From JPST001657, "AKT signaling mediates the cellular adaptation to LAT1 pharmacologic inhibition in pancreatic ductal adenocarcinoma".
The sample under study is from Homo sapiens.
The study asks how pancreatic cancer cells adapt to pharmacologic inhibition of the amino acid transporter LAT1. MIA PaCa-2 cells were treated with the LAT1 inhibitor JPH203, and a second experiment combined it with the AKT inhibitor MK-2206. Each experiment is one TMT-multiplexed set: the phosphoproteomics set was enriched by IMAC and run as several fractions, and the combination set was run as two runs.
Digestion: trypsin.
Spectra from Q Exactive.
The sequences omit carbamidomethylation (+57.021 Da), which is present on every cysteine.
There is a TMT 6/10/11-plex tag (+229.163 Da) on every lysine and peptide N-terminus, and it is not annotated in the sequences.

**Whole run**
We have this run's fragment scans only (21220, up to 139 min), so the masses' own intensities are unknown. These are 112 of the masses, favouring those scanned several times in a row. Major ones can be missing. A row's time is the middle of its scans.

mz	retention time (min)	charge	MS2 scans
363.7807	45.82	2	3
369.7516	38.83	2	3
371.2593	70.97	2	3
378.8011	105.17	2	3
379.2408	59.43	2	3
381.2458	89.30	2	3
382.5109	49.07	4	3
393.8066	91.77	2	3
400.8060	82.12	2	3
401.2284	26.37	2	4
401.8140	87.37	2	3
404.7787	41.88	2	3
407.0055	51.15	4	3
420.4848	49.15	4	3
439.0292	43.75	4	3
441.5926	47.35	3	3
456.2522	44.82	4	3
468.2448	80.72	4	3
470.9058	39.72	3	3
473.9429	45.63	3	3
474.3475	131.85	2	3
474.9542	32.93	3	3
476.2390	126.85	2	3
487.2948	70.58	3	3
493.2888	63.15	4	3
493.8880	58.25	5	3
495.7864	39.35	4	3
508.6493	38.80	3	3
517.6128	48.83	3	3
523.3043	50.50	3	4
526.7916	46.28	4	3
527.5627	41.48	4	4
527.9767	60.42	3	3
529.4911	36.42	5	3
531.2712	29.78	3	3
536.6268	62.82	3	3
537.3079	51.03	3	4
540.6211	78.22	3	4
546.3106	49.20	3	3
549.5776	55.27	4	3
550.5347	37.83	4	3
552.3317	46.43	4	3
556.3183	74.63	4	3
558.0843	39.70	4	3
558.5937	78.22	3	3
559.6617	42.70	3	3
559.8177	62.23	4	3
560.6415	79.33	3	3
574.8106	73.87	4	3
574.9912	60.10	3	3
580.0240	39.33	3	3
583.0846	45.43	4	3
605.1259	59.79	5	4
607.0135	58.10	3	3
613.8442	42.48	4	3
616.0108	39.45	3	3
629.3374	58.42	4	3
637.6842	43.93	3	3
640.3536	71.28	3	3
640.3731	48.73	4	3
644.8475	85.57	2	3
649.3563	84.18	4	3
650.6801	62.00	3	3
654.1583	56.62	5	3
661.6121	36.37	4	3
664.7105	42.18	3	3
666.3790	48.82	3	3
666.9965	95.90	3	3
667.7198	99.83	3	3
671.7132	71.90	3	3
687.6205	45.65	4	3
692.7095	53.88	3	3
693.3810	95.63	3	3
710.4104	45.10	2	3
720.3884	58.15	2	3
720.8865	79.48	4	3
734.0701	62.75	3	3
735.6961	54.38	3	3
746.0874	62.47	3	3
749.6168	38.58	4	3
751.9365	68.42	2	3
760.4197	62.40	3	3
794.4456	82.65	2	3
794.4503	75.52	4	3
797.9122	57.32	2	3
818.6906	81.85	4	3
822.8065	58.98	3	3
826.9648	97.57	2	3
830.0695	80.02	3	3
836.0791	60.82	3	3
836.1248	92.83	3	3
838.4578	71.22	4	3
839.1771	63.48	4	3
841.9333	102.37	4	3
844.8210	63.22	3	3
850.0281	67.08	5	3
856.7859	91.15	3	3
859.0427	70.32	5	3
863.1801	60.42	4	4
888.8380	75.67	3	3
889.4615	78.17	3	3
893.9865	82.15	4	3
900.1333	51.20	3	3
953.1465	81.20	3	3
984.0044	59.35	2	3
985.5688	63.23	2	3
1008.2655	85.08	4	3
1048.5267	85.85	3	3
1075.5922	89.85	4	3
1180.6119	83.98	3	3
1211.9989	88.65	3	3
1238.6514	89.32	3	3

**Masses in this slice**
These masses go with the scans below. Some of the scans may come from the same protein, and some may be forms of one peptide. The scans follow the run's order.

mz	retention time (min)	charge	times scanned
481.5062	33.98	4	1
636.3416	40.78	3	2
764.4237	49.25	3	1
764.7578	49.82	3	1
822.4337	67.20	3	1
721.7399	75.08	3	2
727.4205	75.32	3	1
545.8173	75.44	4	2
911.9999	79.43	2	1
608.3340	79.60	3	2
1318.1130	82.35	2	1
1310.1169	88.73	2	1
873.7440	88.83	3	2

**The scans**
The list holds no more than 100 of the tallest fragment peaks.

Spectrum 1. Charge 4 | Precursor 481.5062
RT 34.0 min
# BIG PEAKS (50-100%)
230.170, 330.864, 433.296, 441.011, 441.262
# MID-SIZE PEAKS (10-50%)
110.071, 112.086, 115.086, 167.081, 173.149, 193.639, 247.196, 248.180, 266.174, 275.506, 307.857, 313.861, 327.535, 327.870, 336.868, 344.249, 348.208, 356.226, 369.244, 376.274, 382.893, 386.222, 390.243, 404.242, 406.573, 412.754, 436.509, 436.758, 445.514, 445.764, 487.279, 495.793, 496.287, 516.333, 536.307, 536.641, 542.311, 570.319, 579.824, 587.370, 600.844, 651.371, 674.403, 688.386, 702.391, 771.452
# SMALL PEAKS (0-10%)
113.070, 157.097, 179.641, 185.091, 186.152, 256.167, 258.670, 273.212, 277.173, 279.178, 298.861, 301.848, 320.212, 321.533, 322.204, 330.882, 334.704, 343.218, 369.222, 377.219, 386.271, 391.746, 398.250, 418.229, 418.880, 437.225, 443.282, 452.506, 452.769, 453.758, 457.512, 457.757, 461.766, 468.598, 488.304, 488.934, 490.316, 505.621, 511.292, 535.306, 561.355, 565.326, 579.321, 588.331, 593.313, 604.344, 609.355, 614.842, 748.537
Assignments: 376.27 [y1 +K], 433.30 [y2 +G], 651.37 [y4 +AM(ox)], 418.23 [y6^2 +PS], 386.27 [b1 +R], 193.64 [b1^2], 334.70 [b5^2], 412.75 [b6^2 +R], 275.51 [b6^3], 307.86 [b7^3 +P], 593.31 [b9^2 +S(ph)P], 516.33 [y3-64], 587.37 [y4-64], 674.40 [y5-64], 771.45 [y6-64], 579.32 [y9-98^2], 404.24 [b6-17^2], 452.77 [b7-17^2], 495.79 [b8-98^2], 112.09 [imm R-17], 230.17 [intact tag]
Interpretation: RPAGGRPS(ph)PSAM(ox)GK
Confidence in the match: very high, 98%

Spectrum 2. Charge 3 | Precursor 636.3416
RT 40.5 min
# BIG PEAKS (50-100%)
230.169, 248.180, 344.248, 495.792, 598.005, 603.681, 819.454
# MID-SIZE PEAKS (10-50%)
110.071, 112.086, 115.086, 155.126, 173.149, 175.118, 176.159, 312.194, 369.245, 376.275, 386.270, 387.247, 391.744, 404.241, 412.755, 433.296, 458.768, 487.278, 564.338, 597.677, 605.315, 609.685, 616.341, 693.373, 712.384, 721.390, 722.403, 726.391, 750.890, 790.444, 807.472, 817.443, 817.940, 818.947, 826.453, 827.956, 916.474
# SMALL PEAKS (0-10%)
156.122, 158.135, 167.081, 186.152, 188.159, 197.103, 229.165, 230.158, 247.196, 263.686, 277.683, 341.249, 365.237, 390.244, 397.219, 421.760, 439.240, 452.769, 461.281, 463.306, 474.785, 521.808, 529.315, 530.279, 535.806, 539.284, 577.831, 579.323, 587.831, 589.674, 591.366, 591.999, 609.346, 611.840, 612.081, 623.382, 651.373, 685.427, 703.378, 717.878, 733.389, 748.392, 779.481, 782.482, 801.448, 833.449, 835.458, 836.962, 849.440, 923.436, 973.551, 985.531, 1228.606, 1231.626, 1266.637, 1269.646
Against scan 1, this peptide measures about 15.99 Da lighter. Recurring here: that scan's b1, b6^2, y1 and y2.
Assignments: 376.28 [y1 +K], 433.30 [y2 +G], 564.34 [y3 +M], 722.40 [y5 +SA], 819.45 [y6 +P], 386.27 [b1 +R], 277.68 [b3^2 +PA], 412.76 [b6^2 +GGR], 461.28 [b7^2 +P], 801.45 [y6-18], 985.53 [y8-98], 712.38 [y13-98^2], 651.37 [b5-17], 807.47 [b6-17], 404.24 [b6-17^2], 452.77 [b7-17^2], 495.79 [b8-98^2], 587.83 [b10-98^2], 603.68 [prec-98^3], 439.24 [internal PAGGR], 112.09 [imm R-17], 230.17 [intact tag]
Interpretation: RPAGGRPS(ph)PSAMGK
Confidence in the match: very high, 99%

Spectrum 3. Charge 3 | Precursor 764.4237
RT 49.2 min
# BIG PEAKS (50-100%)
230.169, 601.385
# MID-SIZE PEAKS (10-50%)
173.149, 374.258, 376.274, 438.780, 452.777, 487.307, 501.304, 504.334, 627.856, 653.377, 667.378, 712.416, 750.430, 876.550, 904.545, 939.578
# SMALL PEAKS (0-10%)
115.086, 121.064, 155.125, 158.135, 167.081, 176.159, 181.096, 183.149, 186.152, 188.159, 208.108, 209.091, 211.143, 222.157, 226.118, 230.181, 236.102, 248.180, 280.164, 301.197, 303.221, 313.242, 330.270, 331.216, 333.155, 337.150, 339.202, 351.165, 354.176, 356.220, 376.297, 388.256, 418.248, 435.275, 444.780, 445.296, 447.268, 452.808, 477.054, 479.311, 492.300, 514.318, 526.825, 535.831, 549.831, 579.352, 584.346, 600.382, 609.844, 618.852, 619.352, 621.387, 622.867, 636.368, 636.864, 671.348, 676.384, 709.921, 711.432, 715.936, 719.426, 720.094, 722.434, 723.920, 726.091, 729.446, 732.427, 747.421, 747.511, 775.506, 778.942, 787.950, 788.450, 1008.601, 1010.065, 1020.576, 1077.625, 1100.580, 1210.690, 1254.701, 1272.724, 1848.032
Assignments: 376.27 [y1 +K], 504.33 [y2 +Q], 601.39 [y3 +P], 301.20 [y3^2], 729.45 [y4 +Q], 939.58 [y6 +PL], 331.22 [b1 +T], 418.25 [b2 +S], 775.51 [b3 +K], 388.26 [b3^2], 904.55 [b4 +E], 452.78 [b4^2], 501.30 [b5^2 +P], 549.83 [b6^2 +P], 487.31 [y2-17], 711.43 [y4-18], 712.42 [y4-17], 1008.60 [y7-98], 492.30 [b5-18^2], 584.35 [b7-18^2], 1254.70 [b8-98], 627.86 [b8-98^2], 676.38 [b9-98^2], 303.22 [a1], 747.51 [a3], 876.55 [a4], 183.15 [internal PL-28], 211.14 [internal PL], 226.12 [internal QP], 339.20 [internal PLQ], 354.18 [internal QPQ], 445.30 [internal SK], 230.17 [intact tag]
Interpretation: TSKEPPSS(ph)PLQPQK
Confidence in the match: moderate, 80%
Other possibilities: TSKEPPS(ph)SPLQPQK - very low, 20%
Too few site-determining ions to place the modification firmly.

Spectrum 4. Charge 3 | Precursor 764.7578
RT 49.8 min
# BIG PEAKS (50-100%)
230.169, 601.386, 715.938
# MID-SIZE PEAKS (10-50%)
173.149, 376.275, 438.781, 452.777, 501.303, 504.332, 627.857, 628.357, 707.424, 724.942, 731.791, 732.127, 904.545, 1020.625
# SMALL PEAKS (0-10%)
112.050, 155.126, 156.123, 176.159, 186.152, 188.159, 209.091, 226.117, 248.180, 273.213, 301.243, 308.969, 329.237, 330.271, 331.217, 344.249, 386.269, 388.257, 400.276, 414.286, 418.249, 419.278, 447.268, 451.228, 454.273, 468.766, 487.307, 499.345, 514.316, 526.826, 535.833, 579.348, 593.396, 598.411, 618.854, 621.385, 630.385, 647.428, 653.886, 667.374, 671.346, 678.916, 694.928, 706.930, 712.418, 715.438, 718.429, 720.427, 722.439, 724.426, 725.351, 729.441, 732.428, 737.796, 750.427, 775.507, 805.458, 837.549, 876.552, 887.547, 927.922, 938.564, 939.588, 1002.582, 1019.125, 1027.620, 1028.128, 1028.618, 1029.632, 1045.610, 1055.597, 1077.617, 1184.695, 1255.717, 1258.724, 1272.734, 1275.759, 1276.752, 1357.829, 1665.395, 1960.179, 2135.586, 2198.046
Assignments: 376.28 [y1 +K], 504.33 [y2 +Q], 601.39 [y3 +P], 729.44 [y4 +Q], 939.59 [y6 +PL], 331.22 [b1 +T], 418.25 [b2 +S], 775.51 [b3 +K], 388.26 [b3^2], 904.55 [b4 +E], 452.78 [b4^2], 501.30 [b5^2 +P], 487.31 [y2-17], 712.42 [y4-17], 627.86 [b8-98^2], 876.55 [a4], 230.17 [intact tag], 628.36 [b8-98^2+i]
Interpretation: TSKEPPSS(ph)PLQPQK picked at isotope +1
Confidence in the match: moderate, 75%
Other possibilities: TSKEPPS(ph)SPLQPQK picked at isotope +1 - very low, 25%
Too few site-determining ions to place the modification firmly.

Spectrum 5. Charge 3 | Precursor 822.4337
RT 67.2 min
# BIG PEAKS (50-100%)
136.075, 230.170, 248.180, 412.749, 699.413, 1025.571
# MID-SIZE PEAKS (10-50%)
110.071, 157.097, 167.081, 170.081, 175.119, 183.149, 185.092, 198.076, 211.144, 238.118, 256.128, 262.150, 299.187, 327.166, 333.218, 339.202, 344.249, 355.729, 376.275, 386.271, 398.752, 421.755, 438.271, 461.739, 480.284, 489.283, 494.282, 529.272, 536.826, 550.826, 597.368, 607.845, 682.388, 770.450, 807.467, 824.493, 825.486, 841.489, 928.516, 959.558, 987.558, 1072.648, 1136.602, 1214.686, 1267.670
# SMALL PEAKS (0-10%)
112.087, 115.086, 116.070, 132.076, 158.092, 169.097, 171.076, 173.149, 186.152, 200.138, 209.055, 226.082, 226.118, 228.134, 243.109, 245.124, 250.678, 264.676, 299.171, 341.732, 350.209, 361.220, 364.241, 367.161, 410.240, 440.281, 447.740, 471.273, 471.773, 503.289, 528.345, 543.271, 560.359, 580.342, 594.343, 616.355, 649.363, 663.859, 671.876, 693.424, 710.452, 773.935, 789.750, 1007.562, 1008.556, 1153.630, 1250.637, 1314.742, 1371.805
Assignments: 175.12 [y1 +R], 262.15 [y2 +S], 361.22 [y3 +V], 699.41 [y6 +PLQ], 350.21 [y6^2], 770.45 [y7 +A], 841.49 [y8 +A], 928.52 [y9 +S], 1025.57 [y10 +P], 1153.63 [y11 +Q], 1267.67 [y12 +N], 386.27 [b1 +R], 528.35 [b3 +AA], 264.68 [b3^2], 461.74 [b6^2 +S(ph)LN], 543.27 [b7^2 +Y], 158.09 [y1-17], 245.12 [y2-17], 682.39 [y6-17], 1007.56 [y10-18], 1136.60 [y11-17], 1250.64 [y12-17], 440.28 [b2-17], 597.37 [b4-98], 299.19 [b4-98^2], 710.45 [b5-98], 355.73 [b5-98^2], 824.49 [b6-98], 412.75 [b6-98^2], 987.56 [b7-98], 494.28 [b7-98^2], 550.83 [b8-98^2], 1214.69 [b9-98], 607.85 [b9-98^2], 671.88 [b10-98^2], 157.10 [internal PS-28], 167.08 [internal PS-18], 169.10 [internal AP], 183.15 [internal PL-28], 185.09 [internal PS], 200.14 [internal LN-28], 211.14 [internal PL], 226.12 [internal QP], 228.13 [internal LN], 238.12 [internal PSA-18], 243.11 [internal NQ], 256.13 [internal PSA], 327.17 [internal PSAA], 339.20 [internal PLQ], 410.24 [internal APLQ], 438.27 [internal PLQV], 112.09 [imm R-17], 136.08 [imm Y], 230.17 [intact tag]
Interpretation: RAAS(ph)LNYLNQPSAAPLQVSR
Confidence in the match: very high, 99%

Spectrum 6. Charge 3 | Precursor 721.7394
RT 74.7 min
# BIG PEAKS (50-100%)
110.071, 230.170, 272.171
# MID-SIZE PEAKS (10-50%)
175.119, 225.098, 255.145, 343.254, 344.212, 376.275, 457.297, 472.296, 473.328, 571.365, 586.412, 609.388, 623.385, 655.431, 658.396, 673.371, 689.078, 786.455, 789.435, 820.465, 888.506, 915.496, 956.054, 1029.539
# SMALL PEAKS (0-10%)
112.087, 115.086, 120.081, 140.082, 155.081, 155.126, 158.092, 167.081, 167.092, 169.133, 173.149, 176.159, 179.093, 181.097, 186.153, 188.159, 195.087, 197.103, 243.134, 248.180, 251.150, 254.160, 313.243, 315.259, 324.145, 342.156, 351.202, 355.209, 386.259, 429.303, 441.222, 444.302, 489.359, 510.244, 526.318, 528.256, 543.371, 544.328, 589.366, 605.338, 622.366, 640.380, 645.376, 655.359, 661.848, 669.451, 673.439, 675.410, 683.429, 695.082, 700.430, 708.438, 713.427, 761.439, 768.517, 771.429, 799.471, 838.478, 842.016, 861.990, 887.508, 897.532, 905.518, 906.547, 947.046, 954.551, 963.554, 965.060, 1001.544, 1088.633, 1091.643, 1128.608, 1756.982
Assignments: 175.12 [y1 +R], 272.17 [y2 +P], 343.25 [b1 +L], 472.30 [b2 +E], 571.37 [b3 +V], 658.40 [b4 +S], 789.44 [b5 +M], 888.51 [b6 +V], 623.39 [b7^2 +K], 799.47 [b11^2], 158.09 [y1-17], 254.16 [y2-18], 255.15 [y2-17], 355.21 [y3-98], 622.37 [y6-98], 820.47 [y8-98], 589.37 [y9-98^2], 861.99 [y14-98^2], 640.38 [b4-18], 771.43 [b5-18], 713.43 [b9-18^2], 897.53 [b13-98^2], 315.26 [a1], 444.30 [a2], 543.37 [a3], 761.44 [a5], 689.08 [prec-98^3], 655.43 [internal VKPT], 675.41 [internal SMVK], 112.09 [imm R-17], 230.17 [intact tag]
Interpretation: LEVSMVKPTPGLT(ph)PR
Confidence in the match: high, 90%
Other possibilities: LEVSMVKPT(ph)PGLTPR - very low, 10%
Too few site-determining ions to place the modification firmly.

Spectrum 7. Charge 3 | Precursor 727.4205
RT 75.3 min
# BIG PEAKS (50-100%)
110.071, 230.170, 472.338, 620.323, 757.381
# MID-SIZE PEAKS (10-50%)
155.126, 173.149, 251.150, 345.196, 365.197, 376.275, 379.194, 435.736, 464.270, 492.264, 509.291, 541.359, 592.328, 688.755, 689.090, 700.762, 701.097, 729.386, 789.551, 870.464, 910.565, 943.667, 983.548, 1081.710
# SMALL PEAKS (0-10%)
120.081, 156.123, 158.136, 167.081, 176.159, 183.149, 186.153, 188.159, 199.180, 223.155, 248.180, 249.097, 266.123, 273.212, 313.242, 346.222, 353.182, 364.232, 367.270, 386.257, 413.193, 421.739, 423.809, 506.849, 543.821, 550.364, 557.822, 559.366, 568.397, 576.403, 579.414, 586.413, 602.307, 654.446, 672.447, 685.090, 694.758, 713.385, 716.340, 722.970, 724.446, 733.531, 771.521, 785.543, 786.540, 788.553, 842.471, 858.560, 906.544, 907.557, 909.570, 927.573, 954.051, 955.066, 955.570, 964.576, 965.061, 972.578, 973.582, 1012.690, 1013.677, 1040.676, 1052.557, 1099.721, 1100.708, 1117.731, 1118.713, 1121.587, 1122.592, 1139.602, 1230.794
Assignments: 376.28 [y1 +K], 733.53 [y2 +K], 367.27 [y2^2], 423.81 [y3^2 +L], 943.67 [y4 +P], 472.34 [y4^2], 345.20 [b1 +D], 492.26 [b2 +F], 620.32 [b3 +Q], 757.38 [b4 +H], 379.19 [b4^2], 870.46 [b5 +L], 435.74 [b5^2], 983.55 [b6 +I], 1012.69 [y5-98], 506.85 [y5-98^2], 1099.72 [y6-98], 550.36 [y6-98^2], 602.31 [b3-18], 1139.60 [b8-98], 464.27 [a2], 592.33 [a3], 729.39 [a4], 842.47 [a5], 694.76 [prec-98^3], 223.16 [internal HL-28], 251.15 [internal HL], 266.12 [internal QH], 364.23 [internal HLI], 413.19 [internal FQH], 568.40 [internal PLK], 110.07 [imm H], 120.08 [imm F], 230.17 [intact tag]
Interpretation: DFQHLISS(ph)PLKK
Confidence in the match: very high, 98%

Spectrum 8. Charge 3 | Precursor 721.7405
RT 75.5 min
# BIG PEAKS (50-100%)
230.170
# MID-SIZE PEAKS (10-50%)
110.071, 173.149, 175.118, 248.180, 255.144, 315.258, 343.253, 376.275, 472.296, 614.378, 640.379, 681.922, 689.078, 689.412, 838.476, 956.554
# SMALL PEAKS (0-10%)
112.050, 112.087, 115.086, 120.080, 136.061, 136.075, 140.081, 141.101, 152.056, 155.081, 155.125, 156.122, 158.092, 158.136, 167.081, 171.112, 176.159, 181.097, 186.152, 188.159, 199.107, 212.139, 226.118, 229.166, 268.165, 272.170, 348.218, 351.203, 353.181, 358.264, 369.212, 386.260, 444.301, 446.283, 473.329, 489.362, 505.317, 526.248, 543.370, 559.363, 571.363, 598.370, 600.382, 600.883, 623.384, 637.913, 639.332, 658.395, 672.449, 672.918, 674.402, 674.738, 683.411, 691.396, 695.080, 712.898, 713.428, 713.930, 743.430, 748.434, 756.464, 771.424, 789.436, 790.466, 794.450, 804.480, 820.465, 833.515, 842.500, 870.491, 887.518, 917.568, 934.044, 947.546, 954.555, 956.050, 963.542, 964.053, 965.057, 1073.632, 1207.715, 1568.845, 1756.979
Same precursor as scan 6. A modification may sit on another residue here, which would move the fragments between the two sites. Recurring here: scan 6's b1, b2, b3, y1 and y2.
Assignments: 175.12 [y1 +R], 272.17 [y2 +P], 640.38 [y6], 838.48 [y8 +PT], 598.37 [y9^2 +K], 713.43 [y11^2 +MV], 343.25 [b1 +L], 472.30 [b2 +E], 571.36 [b3 +V], 158.09 [y1-17], 255.14 [y2-17], 820.47 [y8-18], 771.42 [b5-98], 870.49 [b6-98], 614.38 [b7-98^2], 790.47 [b11-98^2], 315.26 [a1], 444.30 [a2], 543.37 [a3], 689.08 [prec-98^3], 268.17 [internal PGL], 353.18 [internal PTPG], 369.21 [internal TPGL], 112.09 [imm R-17], 230.17 [intact tag], 689.41 [prec-98^3+i], 713.93 [y11^2+i]
Interpretation: LEVS(ph)MVKPTPGLTPR
Confidence in the match: high, 85%
Other possibilities: LEVSMVKPT(ph)PGLTPR - very low, 10%
Too few site-determining ions to place the modification firmly.

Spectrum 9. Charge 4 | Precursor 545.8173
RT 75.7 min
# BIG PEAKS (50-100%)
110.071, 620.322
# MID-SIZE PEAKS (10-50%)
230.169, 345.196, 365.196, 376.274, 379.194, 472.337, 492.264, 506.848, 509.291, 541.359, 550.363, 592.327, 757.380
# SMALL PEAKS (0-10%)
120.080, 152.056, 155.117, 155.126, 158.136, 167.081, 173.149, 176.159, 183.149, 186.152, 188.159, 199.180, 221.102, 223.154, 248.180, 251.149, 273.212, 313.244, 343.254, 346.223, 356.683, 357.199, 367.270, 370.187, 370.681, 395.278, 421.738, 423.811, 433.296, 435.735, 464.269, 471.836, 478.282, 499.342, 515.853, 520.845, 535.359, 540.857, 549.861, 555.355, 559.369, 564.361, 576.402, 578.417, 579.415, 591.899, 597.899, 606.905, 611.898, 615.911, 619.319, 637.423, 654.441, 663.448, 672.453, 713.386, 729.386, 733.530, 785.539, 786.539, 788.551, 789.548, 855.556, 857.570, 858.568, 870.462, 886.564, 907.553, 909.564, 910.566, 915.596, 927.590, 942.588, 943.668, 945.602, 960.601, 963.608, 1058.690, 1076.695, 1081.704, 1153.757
Same neutral mass as scan 7, at another charge and at about the same time. Recurring here: that scan's b5, b5^2, y1, y2, y2^2, y3^2, y4 and y4^2.
Assignments: 376.27 [y1 +K], 733.53 [y2 +K], 367.27 [y2^2], 423.81 [y3^2 +L], 943.67 [y4 +P], 472.34 [y4^2], 345.20 [b1 +D], 492.26 [b2 +F], 620.32 [b3 +Q], 757.38 [b4 +H], 379.19 [b4^2], 870.46 [b5 +L], 435.74 [b5^2], 506.85 [y5-98^2], 550.36 [y6-98^2], 606.91 [y7-98^2], 663.45 [y8-98^2], 370.19 [b4-18^2], 370.68 [b4-17^2], 464.27 [a2], 592.33 [a3], 729.39 [a4], 223.15 [internal HL-28], 251.15 [internal HL], 110.07 [imm H], 120.08 [imm F], 230.17 [intact tag]
Interpretation: DFQHLISS(ph)PLKK
Confidence in the match: high, 85%
Other possibilities: DFQHLIS(ph)SPLKK - very low, 15%
Too few site-determining ions to place the modification firmly.

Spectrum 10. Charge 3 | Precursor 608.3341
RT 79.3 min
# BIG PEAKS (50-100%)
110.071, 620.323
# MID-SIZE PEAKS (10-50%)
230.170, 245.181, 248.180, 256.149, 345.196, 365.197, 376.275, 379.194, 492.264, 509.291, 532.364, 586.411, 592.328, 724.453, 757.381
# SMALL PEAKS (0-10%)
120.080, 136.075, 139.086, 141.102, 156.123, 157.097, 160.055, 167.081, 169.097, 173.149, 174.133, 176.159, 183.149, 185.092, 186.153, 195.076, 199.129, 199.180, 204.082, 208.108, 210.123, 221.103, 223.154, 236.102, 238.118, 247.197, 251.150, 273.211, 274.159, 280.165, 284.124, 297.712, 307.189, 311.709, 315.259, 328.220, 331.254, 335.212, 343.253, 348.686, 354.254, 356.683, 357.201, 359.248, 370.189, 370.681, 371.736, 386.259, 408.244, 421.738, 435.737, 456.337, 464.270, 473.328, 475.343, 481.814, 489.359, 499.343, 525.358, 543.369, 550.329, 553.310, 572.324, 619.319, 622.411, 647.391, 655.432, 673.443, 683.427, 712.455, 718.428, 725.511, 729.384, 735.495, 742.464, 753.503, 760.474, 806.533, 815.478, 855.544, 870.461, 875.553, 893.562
Relative to scan 7, the neutral mass is about 357.26 Da lighter. Recurring here: scan 7's b1, b2, b3, b4, b4^2, b5, b5^2 and y1. Moved by the same mass, divided by the ion's charge: scan 7's y3^2 to 245.18 (y2^2 here), y4 to 586.41 (y3 here).
Assignments: 376.28 [y1 +K], 489.36 [y2 +L], 245.18 [y2^2], 586.41 [y3 +P], 345.20 [b1 +D], 492.26 [b2 +F], 620.32 [b3 +Q], 757.38 [b4 +H], 379.19 [b4^2], 870.46 [b5 +L], 435.74 [b5^2], 359.25 [y1-17], 655.43 [y4-98], 328.22 [y4-98^2], 742.46 [y5-98], 371.74 [y5-98^2], 855.54 [y6-98], 370.19 [b4-18^2], 370.68 [b4-17^2], 464.27 [a2], 592.33 [a3], 729.38 [a4], 223.15 [internal HL-28], 251.15 [internal HL], 110.07 [imm H], 120.08 [imm F], 230.17 [intact tag]
Interpretation: DFQHLISS(ph)PLK
Confidence in the match: moderate, 75%
Other possibilities: DFQHLIS(ph)SPLK - very low, 25%
Too few site-determining ions to place the modification firmly.

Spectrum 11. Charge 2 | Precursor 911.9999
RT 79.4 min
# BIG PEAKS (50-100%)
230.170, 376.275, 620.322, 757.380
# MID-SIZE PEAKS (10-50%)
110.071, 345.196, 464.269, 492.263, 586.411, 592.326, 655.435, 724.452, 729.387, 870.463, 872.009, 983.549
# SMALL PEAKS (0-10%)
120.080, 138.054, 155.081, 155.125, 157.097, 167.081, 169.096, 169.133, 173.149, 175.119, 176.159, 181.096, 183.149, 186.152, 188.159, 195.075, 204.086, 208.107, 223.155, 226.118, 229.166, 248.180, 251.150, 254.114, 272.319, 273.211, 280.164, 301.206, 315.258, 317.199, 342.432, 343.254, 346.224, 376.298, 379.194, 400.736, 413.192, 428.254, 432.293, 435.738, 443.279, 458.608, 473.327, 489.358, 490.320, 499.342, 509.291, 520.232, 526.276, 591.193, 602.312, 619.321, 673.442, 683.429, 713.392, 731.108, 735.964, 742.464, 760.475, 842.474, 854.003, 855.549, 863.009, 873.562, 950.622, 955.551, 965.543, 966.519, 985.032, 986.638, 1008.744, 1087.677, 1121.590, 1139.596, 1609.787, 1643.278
Compared with scan 7, this peptide measures about 357.25 Da lighter. The peaks in common include that scan's b1, b2, b3, b4, b5, b5^2, b6 and y1. Moved by the same mass: that scan's y4 to 586.41 (y3 here).
Assignments: 376.28 [y1 +K], 489.36 [y2 +L], 586.41 [y3 +P], 673.44 [y4 +S], 345.20 [b1 +D], 492.26 [b2 +F], 620.32 [b3 +Q], 757.38 [b4 +H], 870.46 [b5 +L], 435.74 [b5^2], 983.55 [b6 +I], 655.44 [y4-18], 742.46 [y5-98], 855.55 [y6-98], 602.31 [b3-18], 965.54 [b6-18], 966.52 [b6-17], 1139.60 [b8-98], 317.20 [a1], 464.27 [a2], 592.33 [a3], 729.39 [a4], 842.47 [a5], 955.55 [a6], 863.01 [prec-98^2], 223.16 [internal HL-28], 251.15 [internal HL], 413.19 [internal FQH], 526.28 [internal FQHL], 110.07 [imm H], 120.08 [imm F], 230.17 [intact tag]
Interpretation: DFQHLIS(ph)SPLK
Confidence in the match: moderate, 80%
Other possibilities: DFQHLISS(ph)PLK - very low, 20%
Too few site-determining ions to place the modification firmly.

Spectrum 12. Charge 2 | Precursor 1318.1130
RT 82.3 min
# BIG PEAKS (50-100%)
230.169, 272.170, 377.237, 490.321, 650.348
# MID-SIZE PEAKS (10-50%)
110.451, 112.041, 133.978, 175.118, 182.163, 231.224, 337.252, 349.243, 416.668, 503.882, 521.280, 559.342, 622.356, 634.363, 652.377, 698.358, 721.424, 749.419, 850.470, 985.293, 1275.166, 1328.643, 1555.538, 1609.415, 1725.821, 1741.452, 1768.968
Assignments: 175.12 [y1 +R], 272.17 [y2 +P], 377.24 [b1 +F], 490.32 [b2 +I], 650.35 [b3 +C], 749.42 [b4 +V], 850.47 [b5 +T], 698.36 [y6-98], 349.24 [a1], 622.36 [a3], 721.42 [a4], 230.17 [intact tag]
Interpretation: FICVTPTTCSNTIDLPM(ox)S(ph)PR
Confidence in the match: high, 90%

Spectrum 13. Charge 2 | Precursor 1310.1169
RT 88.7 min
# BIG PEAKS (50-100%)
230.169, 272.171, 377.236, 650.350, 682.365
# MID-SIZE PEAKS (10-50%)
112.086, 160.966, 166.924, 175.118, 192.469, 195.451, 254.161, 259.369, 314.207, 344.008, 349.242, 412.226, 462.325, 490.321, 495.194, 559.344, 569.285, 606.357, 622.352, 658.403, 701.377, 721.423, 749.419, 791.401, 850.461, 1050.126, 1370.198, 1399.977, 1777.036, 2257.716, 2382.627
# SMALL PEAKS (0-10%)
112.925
Against scan 12, the neutral mass is about 15.99 Da lighter. Shared peaks include scan 12's b1, b2, b3, b4, b5, y1 and y2.
Assignments: 175.12 [y1 +R], 272.17 [y2 +P], 377.24 [b1 +F], 490.32 [b2 +I], 650.35 [b3 +C], 749.42 [b4 +V], 850.46 [b5 +T], 254.16 [y2-18], 569.29 [y5-98], 682.37 [y6-98], 349.24 [a1], 462.33 [a2], 622.35 [a3], 721.42 [a4], 112.09 [imm R-17], 230.17 [intact tag]
Interpretation: FICVTPTTCSNTIDLPMS(ph)PR
Confidence in the match: high, 90%

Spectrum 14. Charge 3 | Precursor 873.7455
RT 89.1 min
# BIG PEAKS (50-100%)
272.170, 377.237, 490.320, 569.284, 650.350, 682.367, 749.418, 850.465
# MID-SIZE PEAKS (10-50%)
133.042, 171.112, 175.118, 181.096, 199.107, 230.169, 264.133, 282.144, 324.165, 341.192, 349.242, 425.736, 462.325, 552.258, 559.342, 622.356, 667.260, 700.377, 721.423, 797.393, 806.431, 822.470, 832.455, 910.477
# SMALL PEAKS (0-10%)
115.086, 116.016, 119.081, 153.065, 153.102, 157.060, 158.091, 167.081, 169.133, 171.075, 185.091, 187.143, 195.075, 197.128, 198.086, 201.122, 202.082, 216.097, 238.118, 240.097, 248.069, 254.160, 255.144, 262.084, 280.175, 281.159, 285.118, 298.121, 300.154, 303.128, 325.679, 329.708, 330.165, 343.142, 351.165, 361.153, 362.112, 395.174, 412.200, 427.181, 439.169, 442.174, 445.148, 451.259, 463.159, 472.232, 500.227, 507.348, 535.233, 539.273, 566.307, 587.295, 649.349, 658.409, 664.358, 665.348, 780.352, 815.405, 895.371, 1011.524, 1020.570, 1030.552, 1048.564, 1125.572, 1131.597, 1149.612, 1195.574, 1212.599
Same neutral mass as scan 13, in a different charge state and at about the same time. Shared peaks include that scan's b1, b2, b3, b4, b5, y1 and y2.
Assignments: 175.12 [y1 +R], 272.17 [y2 +P], 439.17 [y3 +S(ph)], 667.26 [y5 +PM], 895.37 [y7 +DL], 377.24 [b1 +F], 490.32 [b2 +I], 650.35 [b3 +C], 749.42 [b4 +V], 850.47 [b5 +T], 1048.56 [b7 +PT], 1149.61 [b8 +T], 158.09 [y1-17], 254.16 [y2-18], 255.14 [y2-17], 341.19 [y3-98], 472.23 [y4-98], 569.28 [y5-98], 682.37 [y6-98], 797.39 [y7-98], 910.48 [y8-98], 1011.52 [y9-98], 1125.57 [y10-98], 1212.60 [y11-98], 832.46 [b5-18], 1030.55 [b7-18], 1131.60 [b8-18], 349.24 [a1], 462.33 [a2], 622.36 [a3], 721.42 [a4], 822.47 [a5], 1020.57 [a7], 171.11 [internal TP-28], 181.10 [internal TP-18], 198.09 [internal NT-18], 199.11 [internal TP], 201.12 [internal VT], 202.08 [internal SN], 216.10 [internal NT], 248.07 [internal CS], 262.08 [internal TC], 282.14 [internal TPT-18], 285.12 [internal SNT-18], 300.15 [internal TPT], 303.13 [internal SNT], 330.17 [internal TID], 343.14 [internal CVT-18], 361.15 [internal CVT], 362.11 [internal CSN], 463.16 [internal TCSN], 133.04 [imm C(cam)], 230.17 [intact tag]
Interpretation: FICVTPTTCSNTIDLPMS(ph)PR
Confidence in the match: very high, 99%

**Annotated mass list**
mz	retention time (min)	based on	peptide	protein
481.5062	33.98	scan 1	RPAGGRPS(ph)PSAM(ox)GK	LARP4B
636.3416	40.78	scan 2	RPAGGRPS(ph)PSAMGK	LARP4B
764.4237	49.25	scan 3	TSKEPPSS(ph)PLQPQK (site uncertain)	LARP4B
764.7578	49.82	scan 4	TSKEPPSS(ph)PLQPQK picked at isotope +1 (site uncertain)	LARP4B
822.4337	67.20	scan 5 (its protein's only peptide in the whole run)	RAAS(ph)LNYLNQPSAAPLQVSR	KLC4 (rests on one peptide)
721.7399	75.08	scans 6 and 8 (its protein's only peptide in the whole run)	LEVSMVKPTPGLT(ph)PR (site uncertain)	CDCA8 (rests on one peptide)
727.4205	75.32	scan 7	DFQHLISS(ph)PLKK	TTF1
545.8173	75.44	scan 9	DFQHLISS(ph)PLKK (site uncertain)	TTF1
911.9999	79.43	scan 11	DFQHLIS(ph)SPLK (site uncertain)	TTF1
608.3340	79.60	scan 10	DFQHLISS(ph)PLK (site uncertain)	TTF1
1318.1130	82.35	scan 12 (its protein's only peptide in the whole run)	FICVTPTTCSNTIDLPM(ox)S(ph)PR	STAT3 (rests on one peptide)
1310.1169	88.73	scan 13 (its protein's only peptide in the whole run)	FICVTPTTCSNTIDLPMS(ph)PR	STAT3 (rests on one peptide)
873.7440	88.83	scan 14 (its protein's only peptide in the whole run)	FICVTPTTCSNTIDLPMS(ph)PR	STAT3 (rests on one peptide)

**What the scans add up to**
- Scans 1, 2, 3 and 4: 2 peptides of La-related protein 4B (LARP4B, Q92615). These scans cover residues 657-670 and 711-724 of its 738 residues.
- Scans 7, 9, 10 and 11: 2 peptides of Transcription termination factor 1 (TTF1, Q15361). These scans cover residues 58-69 of its 905 residues.